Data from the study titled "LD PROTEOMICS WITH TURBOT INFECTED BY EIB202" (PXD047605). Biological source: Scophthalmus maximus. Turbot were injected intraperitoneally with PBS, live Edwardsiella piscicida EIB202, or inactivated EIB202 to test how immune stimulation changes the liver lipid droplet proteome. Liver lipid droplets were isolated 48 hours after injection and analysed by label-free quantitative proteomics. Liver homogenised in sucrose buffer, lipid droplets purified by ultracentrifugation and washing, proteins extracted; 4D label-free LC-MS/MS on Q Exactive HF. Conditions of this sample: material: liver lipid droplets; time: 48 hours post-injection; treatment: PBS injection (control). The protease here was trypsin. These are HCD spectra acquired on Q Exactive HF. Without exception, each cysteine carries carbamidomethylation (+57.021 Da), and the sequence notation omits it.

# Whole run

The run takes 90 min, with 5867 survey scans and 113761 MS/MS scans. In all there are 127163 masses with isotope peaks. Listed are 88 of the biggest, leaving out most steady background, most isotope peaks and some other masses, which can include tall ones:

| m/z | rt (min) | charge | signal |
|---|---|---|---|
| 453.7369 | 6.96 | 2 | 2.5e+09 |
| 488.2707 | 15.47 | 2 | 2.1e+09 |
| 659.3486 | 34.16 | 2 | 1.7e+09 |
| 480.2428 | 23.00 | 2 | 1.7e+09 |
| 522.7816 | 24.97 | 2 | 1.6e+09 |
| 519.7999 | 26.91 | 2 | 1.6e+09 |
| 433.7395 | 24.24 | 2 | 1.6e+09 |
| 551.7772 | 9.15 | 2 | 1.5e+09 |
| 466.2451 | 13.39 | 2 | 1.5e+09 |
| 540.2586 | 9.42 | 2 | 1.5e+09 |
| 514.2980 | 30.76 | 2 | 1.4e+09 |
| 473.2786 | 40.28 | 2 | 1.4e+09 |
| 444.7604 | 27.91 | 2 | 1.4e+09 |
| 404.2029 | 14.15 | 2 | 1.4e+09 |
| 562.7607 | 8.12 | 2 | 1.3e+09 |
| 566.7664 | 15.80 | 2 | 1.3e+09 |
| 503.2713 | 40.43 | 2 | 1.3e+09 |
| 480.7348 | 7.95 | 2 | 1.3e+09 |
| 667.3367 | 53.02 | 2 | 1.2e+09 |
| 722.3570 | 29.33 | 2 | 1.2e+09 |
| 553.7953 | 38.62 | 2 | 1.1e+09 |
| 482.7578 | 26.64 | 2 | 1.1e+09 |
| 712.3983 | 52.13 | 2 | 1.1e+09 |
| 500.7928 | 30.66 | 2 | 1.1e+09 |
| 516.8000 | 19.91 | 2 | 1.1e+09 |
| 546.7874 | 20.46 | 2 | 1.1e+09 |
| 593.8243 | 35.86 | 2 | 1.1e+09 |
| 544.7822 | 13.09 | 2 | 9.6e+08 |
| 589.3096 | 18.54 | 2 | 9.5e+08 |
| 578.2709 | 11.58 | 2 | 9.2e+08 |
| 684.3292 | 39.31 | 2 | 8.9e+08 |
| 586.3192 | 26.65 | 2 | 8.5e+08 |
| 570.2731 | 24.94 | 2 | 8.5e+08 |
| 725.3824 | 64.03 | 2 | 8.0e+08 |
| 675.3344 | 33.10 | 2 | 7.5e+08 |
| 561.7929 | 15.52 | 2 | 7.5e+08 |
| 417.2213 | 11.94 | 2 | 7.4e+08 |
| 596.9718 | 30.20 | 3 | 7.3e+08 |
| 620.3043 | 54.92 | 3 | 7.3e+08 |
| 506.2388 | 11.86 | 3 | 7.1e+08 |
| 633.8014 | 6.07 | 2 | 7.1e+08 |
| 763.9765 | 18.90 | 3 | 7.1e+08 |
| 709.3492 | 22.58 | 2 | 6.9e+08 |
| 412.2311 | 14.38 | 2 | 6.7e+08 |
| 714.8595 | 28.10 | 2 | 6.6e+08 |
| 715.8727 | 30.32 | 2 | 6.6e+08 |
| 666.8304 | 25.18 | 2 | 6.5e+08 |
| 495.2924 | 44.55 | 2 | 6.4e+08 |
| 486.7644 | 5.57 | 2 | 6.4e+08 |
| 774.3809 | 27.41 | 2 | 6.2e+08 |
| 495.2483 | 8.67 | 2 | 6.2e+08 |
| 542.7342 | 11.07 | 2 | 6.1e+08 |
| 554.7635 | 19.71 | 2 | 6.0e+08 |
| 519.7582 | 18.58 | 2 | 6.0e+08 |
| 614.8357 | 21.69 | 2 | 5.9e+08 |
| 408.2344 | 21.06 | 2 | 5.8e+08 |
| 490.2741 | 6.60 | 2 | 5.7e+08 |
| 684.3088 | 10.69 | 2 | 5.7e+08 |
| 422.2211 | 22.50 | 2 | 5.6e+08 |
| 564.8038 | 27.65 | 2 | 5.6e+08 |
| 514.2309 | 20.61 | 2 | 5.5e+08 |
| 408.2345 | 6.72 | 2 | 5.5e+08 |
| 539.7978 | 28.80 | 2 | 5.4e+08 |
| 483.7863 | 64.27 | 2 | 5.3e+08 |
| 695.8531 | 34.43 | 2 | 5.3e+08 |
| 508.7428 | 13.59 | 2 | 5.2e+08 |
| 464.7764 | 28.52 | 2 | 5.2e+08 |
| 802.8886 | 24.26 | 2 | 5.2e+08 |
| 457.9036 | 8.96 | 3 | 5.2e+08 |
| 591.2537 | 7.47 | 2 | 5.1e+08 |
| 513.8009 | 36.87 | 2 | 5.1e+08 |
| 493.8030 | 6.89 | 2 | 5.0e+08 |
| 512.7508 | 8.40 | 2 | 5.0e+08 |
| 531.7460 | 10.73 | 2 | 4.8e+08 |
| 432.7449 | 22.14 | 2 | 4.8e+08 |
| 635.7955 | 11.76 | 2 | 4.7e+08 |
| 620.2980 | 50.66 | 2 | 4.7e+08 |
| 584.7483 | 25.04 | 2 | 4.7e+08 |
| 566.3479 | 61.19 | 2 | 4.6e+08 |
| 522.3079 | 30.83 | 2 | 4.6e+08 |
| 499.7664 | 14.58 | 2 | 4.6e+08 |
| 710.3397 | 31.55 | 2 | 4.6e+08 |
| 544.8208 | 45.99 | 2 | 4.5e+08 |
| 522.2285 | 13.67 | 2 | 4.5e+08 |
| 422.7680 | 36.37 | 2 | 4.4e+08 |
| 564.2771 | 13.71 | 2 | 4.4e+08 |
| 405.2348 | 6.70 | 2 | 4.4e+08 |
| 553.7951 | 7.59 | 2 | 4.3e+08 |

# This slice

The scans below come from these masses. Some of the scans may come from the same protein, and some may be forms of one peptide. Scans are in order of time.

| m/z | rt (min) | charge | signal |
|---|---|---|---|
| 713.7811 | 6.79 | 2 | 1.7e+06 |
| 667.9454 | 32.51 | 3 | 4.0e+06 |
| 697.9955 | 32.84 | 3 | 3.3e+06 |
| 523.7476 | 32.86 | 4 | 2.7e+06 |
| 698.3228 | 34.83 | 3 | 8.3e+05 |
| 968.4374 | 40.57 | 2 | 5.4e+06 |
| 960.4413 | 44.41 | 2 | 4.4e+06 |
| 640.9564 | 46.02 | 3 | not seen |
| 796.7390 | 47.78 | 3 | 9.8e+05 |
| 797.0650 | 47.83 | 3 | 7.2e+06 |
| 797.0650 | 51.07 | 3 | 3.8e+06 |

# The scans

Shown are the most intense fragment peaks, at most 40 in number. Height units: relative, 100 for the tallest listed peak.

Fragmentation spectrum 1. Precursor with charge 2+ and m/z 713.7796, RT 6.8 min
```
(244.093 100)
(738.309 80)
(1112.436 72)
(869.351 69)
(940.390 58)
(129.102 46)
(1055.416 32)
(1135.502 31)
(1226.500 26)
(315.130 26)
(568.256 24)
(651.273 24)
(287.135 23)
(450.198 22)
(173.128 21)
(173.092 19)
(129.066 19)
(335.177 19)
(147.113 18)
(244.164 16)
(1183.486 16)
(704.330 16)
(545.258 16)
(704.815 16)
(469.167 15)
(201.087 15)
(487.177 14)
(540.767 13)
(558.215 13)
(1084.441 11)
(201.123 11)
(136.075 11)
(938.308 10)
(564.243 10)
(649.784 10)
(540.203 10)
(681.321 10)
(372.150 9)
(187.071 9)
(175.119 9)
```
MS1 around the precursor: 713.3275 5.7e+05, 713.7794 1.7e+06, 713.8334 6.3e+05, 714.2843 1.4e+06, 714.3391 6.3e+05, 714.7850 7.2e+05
Explained peaks: {"147.11": "y1 +K", "335.18": "y3 +GM", "450.20": "y4 +N[Deamidated]", "564.24": "y5 +N", "651.27": "y6 +S", "738.31": "y7 +S", "869.35": "y8 +M", "940.39": "y9 +A", "1055.42": "y10 +D", "1112.44": "y11 +G", "1183.49": "y12 +A", "129.07": "b2 +AG", "244.09": "b3 +D", "315.13": "b4 +A", "372.15": "b5 +G", "487.18": "b6 +D", "558.22": "b7 +A", "129.10": "y1-H2O", "469.17": "b6-H2O", "540.20": "b7-H2O", "287.14": "a4", "187.07": "int. DA"}
Interpretation: AGDAGDAMSSNN[Deamidated]GMK (0.98)
Source protein: a variant or close relative of Fibrinogen C-terminal domain-containing protein (LOC118320014, A0A8D3DQC0)

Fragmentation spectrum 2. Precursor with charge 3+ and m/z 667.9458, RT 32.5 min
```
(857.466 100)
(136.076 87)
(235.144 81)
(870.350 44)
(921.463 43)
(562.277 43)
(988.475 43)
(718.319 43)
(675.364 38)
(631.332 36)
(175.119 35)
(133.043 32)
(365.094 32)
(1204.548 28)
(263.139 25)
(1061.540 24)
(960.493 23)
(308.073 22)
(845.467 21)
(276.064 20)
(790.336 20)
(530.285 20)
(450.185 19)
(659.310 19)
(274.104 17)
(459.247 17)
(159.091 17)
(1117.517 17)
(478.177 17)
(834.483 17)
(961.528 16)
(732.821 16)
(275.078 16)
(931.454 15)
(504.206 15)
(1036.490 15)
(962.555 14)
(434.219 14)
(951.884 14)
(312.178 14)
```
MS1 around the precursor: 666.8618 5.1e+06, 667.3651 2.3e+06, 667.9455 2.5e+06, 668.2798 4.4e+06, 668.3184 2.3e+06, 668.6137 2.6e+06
Explained peaks: {"175.12": "y1 +R", "312.18": "y2 +H", "459.25": "y3 +F", "530.29": "y4 +A", "631.33": "y5 +T", "931.45": "y8 +GGW", "988.48": "y9 +G", "1117.52": "y10 +E", "1204.55": "y11 +S", "732.82": "y13(2+) +ME", "790.34": "y14(2+) +D", "870.35": "y15(2+) +C", "951.88": "y16(2+) +Y", "263.14": "b2 +VY", "235.14": "a2", "274.10": "int. SEG", "276.06": "int. CD", "133.04": "Imm-C(cam)", "136.08": "Imm-Y", "159.09": "Imm-W"}
Interpretation: VYCDMESEGGGWTAFHR (0.99)
Source protein: Fibrinogen C-terminal domain-containing protein (LOC118320014, A0A8D3DQC0)
Probably mixed in: CNTDGLLGAVCR [z=2] - y3 434.22, y5 562.28, y6 675.36, y8 845.47, y9 960.49, y10 1061.54

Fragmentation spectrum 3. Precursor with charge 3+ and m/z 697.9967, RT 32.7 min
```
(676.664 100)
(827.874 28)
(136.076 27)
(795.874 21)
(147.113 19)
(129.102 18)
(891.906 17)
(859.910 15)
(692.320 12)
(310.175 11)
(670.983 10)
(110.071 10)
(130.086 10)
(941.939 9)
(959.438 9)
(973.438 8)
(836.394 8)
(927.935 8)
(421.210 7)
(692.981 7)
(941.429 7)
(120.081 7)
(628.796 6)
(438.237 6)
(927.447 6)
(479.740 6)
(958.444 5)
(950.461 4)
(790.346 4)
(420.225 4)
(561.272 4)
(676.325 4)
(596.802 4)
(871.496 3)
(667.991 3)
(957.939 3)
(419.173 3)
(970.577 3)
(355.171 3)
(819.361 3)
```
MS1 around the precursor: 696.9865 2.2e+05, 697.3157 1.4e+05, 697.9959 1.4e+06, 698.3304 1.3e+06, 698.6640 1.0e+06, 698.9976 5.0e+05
Explained peaks: {"147.11": "y1 +K", "310.18": "y2 +Y", "438.24": "y3 +Q", "836.39": "y6 +PWD", "419.17": "b3 +RM[Oxidation]D", "790.35": "b7", "628.80": "b10(2+) +FYR", "827.87": "b13(2+) +PWD", "891.91": "b14(2+) +Q", "973.44": "b15(2+) +Y", "129.10": "y1-H2O", "130.09": "y1-NH3", "420.23": "y3-H2O", "421.21": "y3-NH3", "819.36": "y6-NH3", "959.44": "y15-H2O(2+)", "355.17": "b3-CH4SO", "676.66": "precursor-CH4SO(3+)", "692.32": "precursor-NH3(3+)", "120.08": "Imm-F", "136.08": "Imm-Y"}
Interpretation: RM[Oxidation]DGTVNFYRPWDQYK (0.90)
Source protein: Fibrinogen C-terminal domain-containing protein (LOC118320014, A0A8D3DQC0)

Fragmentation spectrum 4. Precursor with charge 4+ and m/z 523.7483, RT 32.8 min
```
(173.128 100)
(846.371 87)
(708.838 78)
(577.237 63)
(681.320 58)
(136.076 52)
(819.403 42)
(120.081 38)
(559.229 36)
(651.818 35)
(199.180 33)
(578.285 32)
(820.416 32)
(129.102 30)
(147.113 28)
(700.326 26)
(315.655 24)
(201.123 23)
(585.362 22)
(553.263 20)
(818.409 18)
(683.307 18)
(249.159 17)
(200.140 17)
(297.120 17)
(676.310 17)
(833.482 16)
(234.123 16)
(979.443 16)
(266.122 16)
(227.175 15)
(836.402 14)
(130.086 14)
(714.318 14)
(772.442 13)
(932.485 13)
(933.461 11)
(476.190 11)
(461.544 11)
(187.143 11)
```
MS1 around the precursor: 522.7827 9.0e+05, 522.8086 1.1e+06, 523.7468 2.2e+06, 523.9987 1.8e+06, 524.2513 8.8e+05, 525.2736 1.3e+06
Explained peaks: {"147.11": "y1 +K", "553.26": "y4 +DQY", "836.40": "y6 +PW", "578.29": "y8(2+) +YR", "651.82": "y9(2+) +F", "708.84": "y10(2+) +N", "476.19": "b4", "577.24": "b5 +T", "676.31": "b6 +V", "129.10": "y1-H2O", "130.09": "y1-NH3", "700.33": "y10-NH3(2+)", "559.23": "b5-H2O", "173.13": "int. TV-CO", "201.12": "int. TV", "120.08": "Imm-F", "136.08": "Imm-Y"}
Interpretation: RM[Oxidation]DGTVNFYRPWDQYK (0.99)
Source protein: Fibrinogen C-terminal domain-containing protein (LOC118320014, A0A8D3DQC0)

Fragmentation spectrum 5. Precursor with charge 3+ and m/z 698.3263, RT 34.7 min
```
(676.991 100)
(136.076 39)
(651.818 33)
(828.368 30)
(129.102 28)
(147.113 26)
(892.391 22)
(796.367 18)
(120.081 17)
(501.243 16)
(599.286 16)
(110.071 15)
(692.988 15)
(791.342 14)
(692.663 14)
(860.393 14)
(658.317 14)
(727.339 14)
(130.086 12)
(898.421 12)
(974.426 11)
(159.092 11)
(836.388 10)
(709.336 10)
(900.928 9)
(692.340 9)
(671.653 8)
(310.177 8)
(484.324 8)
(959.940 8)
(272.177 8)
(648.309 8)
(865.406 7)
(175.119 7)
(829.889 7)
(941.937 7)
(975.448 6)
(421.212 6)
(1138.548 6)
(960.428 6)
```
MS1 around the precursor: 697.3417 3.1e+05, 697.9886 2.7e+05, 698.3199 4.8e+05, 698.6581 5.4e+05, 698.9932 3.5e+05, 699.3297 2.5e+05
Against scan 3, the neutral mass is about 0.99 Da heavier. The peaks in common include that scan's y1, y2 and y6. Shifted by that mass, divided by the ion's charge: scan 3's b7 to 791.34, b13(2+) to 828.37, b14(2+) to 892.39.
Explained peaks: {"147.11": "y1 +K", "310.18": "y2 +Y", "836.39": "y6", "651.82": "y9(2+) +FYR", "709.34": "y10(2+) +N[Deamidated]", "791.34": "b7", "828.37": "b13(2+)", "892.39": "b14(2+) +Q", "129.10": "y1-H2O", "130.09": "y1-NH3", "421.21": "y3-NH3", "1138.55": "y8-NH3", "959.94": "y15-H2O(2+)", "960.43": "y15-NH3(2+)", "727.34": "b7-CH4SO", "676.99": "precursor-CH4SO(3+)", "120.08": "Imm-F", "136.08": "Imm-Y", "159.09": "Imm-W"}
Interpretation: RM[Oxidation]DGTVN[Deamidated]FYRPWDQYK (0.85); or another sequence or form (0.15)
Source protein: Fibrinogen C-terminal domain-containing protein (LOC118320014, A0A8D3DQC0)

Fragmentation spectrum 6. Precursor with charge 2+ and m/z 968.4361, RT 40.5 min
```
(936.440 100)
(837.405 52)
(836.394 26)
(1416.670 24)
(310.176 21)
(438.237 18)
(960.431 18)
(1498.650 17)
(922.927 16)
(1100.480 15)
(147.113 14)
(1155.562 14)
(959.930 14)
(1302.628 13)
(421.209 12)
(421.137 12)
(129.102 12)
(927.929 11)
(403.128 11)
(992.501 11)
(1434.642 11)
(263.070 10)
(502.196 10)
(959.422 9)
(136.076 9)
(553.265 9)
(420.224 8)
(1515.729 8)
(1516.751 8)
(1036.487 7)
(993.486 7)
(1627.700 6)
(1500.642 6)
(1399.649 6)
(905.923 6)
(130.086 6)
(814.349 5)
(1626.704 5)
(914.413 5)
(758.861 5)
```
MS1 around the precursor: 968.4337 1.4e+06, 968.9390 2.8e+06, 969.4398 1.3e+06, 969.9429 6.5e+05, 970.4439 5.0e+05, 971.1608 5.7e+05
Relative to scan 4, the neutral mass is about 156.11 Da lighter. The peaks in common include that scan's y1, y4 and y6. Shifted by that mass: scan 4's b5 to 421.14 (b4 here).
Explained peaks: {"147.11": "y1 +K", "310.18": "y2 +Y", "438.24": "y3 +Q", "553.27": "y4 +D", "836.39": "y6 +PW", "992.50": "y7 +R", "1155.56": "y8 +Y", "1302.63": "y9 +F", "1416.67": "y10 +N", "1515.73": "y11 +V", "837.41": "y13(2+) +GT", "263.07": "b2 +M[Oxidation]D", "421.14": "b4 +GT", "1100.48": "b9", "1498.65": "b12 +PWD", "1626.70": "b13 +Q", "129.10": "y1-H2O", "130.09": "y1-NH3", "420.22": "y3-H2O", "421.21": "y3-NH3", "1399.65": "y10-NH3", "403.13": "b4-H2O", "502.20": "b5-H2O", "1036.49": "b9-CH4SO", "1434.64": "b12-CH4SO", "936.44": "precursor-CH4SO(2+)", "959.42": "precursor-H2O(2+)", "959.93": "precursor-NH3(2+)", "136.08": "Imm-Y", "960.43": "precursor-NH3(2+) iso1", "1627.70": "b13 iso1"}
Interpretation: M[Oxidation]DGTVNFYRPWDQYK (0.99)
Source protein: Fibrinogen C-terminal domain-containing protein (LOC118320014, A0A8D3DQC0)

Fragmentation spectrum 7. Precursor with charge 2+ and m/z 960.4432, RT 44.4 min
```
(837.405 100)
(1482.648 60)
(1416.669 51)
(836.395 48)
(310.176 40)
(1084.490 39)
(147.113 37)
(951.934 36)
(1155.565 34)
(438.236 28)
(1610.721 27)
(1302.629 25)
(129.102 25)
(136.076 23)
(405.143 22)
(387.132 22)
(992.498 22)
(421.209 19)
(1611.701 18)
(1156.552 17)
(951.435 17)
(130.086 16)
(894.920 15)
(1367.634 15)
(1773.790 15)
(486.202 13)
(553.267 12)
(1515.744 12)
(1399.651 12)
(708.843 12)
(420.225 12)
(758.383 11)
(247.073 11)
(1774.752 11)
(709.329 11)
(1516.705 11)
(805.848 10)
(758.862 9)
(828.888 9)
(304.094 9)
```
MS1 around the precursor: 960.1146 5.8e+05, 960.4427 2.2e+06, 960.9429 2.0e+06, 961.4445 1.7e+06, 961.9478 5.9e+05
Compared with scan 6, this peptide measures about 15.99 Da lighter. Recurring here: scan 6's y4, y6, y7, y8, y9, y10, y11 and y13(2+). Moved by the same mass: that scan's b4 to 405.14, b9 to 1084.49, b12 to 1482.65, b13 to 1610.72.
Explained peaks: {"147.11": "y1 +K", "310.18": "y2 +Y", "438.24": "y3 +Q", "553.27": "y4 +D", "836.40": "y6 +PW", "992.50": "y7 +R", "1155.57": "y8 +Y", "1302.63": "y9 +F", "1416.67": "y10 +N", "708.84": "y10(2+)", "1515.74": "y11 +V", "758.38": "y11(2+)", "837.41": "y13(2+) +GT", "894.92": "y14(2+) +D", "247.07": "b2 +MD", "304.09": "b3 +G", "405.14": "b4 +T", "1084.49": "b9", "1367.63": "b11 +PW", "1482.65": "b12 +D", "1610.72": "b13 +Q", "805.85": "b13(2+)", "1773.79": "b14 +Y", "129.10": "y1-H2O", "130.09": "y1-NH3", "420.23": "y3-H2O", "421.21": "y3-NH3", "1399.65": "y10-NH3", "828.89": "y13-NH3(2+)", "387.13": "b4-H2O", "486.20": "b5-H2O", "951.44": "precursor-H2O(2+)", "951.93": "precursor-NH3(2+)", "136.08": "Imm-Y"}
Interpretation: MDGTVNFYRPWDQYK (0.99)
Source protein: Fibrinogen C-terminal domain-containing protein (LOC118320014, A0A8D3DQC0)

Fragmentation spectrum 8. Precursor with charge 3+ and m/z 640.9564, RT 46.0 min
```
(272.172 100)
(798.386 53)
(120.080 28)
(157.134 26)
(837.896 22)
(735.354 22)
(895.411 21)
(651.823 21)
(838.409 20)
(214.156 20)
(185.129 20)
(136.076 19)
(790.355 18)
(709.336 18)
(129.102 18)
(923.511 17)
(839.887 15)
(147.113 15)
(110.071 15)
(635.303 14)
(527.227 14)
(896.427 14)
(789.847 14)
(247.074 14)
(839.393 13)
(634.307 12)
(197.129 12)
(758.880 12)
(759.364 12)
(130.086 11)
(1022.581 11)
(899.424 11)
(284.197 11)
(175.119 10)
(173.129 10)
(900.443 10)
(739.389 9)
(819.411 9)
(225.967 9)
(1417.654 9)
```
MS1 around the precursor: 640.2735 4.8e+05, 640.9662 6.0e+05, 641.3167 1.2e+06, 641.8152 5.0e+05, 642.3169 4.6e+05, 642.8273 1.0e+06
Relative to scan 7, this peptide measures about 0.98 Da heavier. Shared peaks include that scan's b2 and y1. Moved by the same mass, divided by the ion's charge: that scan's y10 to 1417.65, y10(2+) to 709.34, y11(2+) to 758.88, y13(2+) to 837.90, y14(2+) to 895.41.
Explained peaks: {"147.11": "y1 +K", "651.82": "y9(2+)", "1417.65": "y10 +N[Deamidated]", "709.34": "y10(2+)", "758.88": "y11(2+) +V", "837.90": "y13(2+) +GT", "895.41": "y14(2+) +D", "247.07": "b2 +MD", "129.10": "y1-H2O", "130.09": "y1-NH3", "527.23": "int. PWDQ", "120.08": "Imm-F", "136.08": "Imm-Y"}
Interpretation: MDGTVN[Deamidated]FYRPWDQYK (0.85); or another sequence or form (0.15)
Source protein: Fibrinogen C-terminal domain-containing protein (LOC118320014, A0A8D3DQC0)

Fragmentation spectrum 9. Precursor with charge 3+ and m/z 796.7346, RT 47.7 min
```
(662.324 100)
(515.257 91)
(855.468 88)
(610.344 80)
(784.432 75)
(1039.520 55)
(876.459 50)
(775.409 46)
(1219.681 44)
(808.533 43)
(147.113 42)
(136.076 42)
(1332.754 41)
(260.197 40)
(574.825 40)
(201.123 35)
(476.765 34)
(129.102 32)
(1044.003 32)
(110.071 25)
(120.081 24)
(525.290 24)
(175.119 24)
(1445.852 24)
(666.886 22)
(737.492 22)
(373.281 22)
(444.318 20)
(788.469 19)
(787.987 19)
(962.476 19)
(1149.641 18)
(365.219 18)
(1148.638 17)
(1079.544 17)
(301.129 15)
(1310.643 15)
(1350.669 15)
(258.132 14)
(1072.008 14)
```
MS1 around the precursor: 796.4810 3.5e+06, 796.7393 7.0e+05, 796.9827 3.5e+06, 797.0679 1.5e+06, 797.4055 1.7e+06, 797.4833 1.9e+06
Explained peaks: {"175.12": "y1 +R", "515.26": "y5", "258.13": "y5(2+)", "662.32": "y6 +F", "775.41": "y7 +I", "876.46": "y8 +T", "1039.52": "y9 +Y", "1079.54": "b10", "962.48": "b9-H2O", "201.12": "a2", "110.07": "Imm-H", "120.08": "Imm-F", "136.08": "Imm-Y"}
Interpretation: EVQTINSHAVNGVYTIFPAGDR (0.90)
Source protein: Fibrinogen C-terminal domain-containing protein (LOC118320014, A0A8D3DQC0)

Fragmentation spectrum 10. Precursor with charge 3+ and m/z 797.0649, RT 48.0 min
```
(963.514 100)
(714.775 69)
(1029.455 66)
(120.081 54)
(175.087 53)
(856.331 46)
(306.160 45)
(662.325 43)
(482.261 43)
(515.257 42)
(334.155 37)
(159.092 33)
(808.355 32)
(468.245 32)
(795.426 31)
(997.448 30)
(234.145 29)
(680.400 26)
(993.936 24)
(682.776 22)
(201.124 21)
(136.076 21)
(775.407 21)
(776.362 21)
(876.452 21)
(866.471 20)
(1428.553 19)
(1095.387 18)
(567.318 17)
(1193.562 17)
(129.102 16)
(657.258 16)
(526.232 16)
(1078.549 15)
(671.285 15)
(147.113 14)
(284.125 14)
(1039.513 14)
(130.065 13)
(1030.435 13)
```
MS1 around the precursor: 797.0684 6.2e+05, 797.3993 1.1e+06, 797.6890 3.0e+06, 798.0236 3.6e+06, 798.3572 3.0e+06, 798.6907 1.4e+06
Explained peaks: {"515.26": "y5", "662.33": "y6 +F", "775.41": "y7 +I", "876.45": "y8 +T", "1039.51": "y9 +Y", "201.12": "a2", "120.08": "Imm-F", "136.08": "Imm-Y"}
Interpretation: EVQTINSHAVN[Deamidated]GVYTIFPAGDR (0.45); or EVQTIN[Deamidated]SHAVNGVYTIFPAGDR (0.05); or another sequence or form (0.50)
Source protein: Fibrinogen C-terminal domain-containing protein (LOC118320014, A0A8D3DQC0), if the peptide is right

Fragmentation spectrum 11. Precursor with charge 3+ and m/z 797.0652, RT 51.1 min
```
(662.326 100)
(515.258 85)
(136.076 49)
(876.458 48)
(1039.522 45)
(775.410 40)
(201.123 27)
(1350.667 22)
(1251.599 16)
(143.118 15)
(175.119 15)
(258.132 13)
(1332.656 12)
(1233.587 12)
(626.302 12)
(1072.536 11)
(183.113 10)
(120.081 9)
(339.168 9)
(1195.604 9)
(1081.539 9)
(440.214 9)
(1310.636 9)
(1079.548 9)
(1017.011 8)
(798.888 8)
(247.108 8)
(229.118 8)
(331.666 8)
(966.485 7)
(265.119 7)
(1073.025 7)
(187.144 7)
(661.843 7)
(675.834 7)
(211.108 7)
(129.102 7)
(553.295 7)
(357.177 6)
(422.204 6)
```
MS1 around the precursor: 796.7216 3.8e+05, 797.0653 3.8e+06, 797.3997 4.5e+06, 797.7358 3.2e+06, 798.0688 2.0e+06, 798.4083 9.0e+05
Relative to scan 9, this peptide measures about 0.99 Da heavier. Shared peaks include that scan's b10, y1, y5, y5(2+), y6, y7, y8 and y9.
Explained peaks: {"175.12": "y1 +R", "515.26": "y5", "258.13": "y5(2+)", "662.33": "y6 +F", "331.67": "y6(2+)", "775.41": "y7 +I", "876.46": "y8 +T", "1039.52": "y9 +Y", "1195.60": "y11 +GV", "1310.64": "y12 +N[Deamidated]", "966.49": "y18(2+)", "1017.01": "y19(2+) +T", "229.12": "b2 +EV", "357.18": "b3 +Q", "1079.55": "b10", "1251.60": "b12 +N[Deamidated]G", "626.30": "b12(2+)", "1350.67": "b13 +V", "675.83": "b13(2+)", "211.11": "b2-H2O", "339.17": "b3-H2O", "440.21": "b4-H2O", "553.30": "b5-H2O", "1233.59": "b12-H2O", "1332.66": "b13-H2O", "798.89": "b15-H2O(2+)", "201.12": "a2", "247.11": "int. YT-H2O", "265.12": "int. YT", "120.08": "Imm-F", "136.08": "Imm-Y"}
Interpretation: EVQTINSHAVN[Deamidated]GVYTIFPAGDR (0.98)
Source protein: Fibrinogen C-terminal domain-containing protein (LOC118320014, A0A8D3DQC0)

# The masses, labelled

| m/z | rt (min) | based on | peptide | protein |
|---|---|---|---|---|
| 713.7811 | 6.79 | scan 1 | AGDAGDAMSSNN[Deamidated]GMK | a variant or close relative of Fibrinogen C-terminal domain-containing protein (A0A8D3DQC0) |
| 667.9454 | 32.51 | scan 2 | VYCDMESEGGGWTAFHR | Fibrinogen C-terminal domain-containing protein (A0A8D3DQC0) |
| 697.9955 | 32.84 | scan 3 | RM[Oxidation]DGTVNFYRPWDQYK | Fibrinogen C-terminal domain-containing protein (A0A8D3DQC0) |
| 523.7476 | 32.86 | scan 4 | RM[Oxidation]DGTVNFYRPWDQYK | Fibrinogen C-terminal domain-containing protein (A0A8D3DQC0) |
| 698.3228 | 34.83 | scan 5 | RM[Oxidation]DGTVN[Deamidated]FYRPWDQYK | Fibrinogen C-terminal domain-containing protein (A0A8D3DQC0) |
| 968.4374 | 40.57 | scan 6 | M[Oxidation]DGTVNFYRPWDQYK | Fibrinogen C-terminal domain-containing protein (A0A8D3DQC0) |
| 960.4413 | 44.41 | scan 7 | MDGTVNFYRPWDQYK | Fibrinogen C-terminal domain-containing protein (A0A8D3DQC0) |
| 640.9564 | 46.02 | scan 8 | MDGTVN[Deamidated]FYRPWDQYK | Fibrinogen C-terminal domain-containing protein (A0A8D3DQC0) |
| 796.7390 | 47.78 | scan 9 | EVQTINSHAVNGVYTIFPAGDR | Fibrinogen C-terminal domain-containing protein (A0A8D3DQC0) |
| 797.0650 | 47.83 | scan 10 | EVQTINSHAVN[Deamidated]GVYTIFPAGDR (only a guess) | Fibrinogen C-terminal domain-containing protein (A0A8D3DQC0), if the peptide is right |
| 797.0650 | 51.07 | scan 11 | EVQTINSHAVN[Deamidated]GVYTIFPAGDR | Fibrinogen C-terminal domain-containing protein (A0A8D3DQC0) |

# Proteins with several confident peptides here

- Scans 1, 2, 3, 4, 5, 6, 7, 8, 9 and 11: 5 peptides of Fibrinogen C-terminal domain-containing protein (LOC118320014, A0A8D3DQC0) or of its close relatives. Scan 10 may belong here too.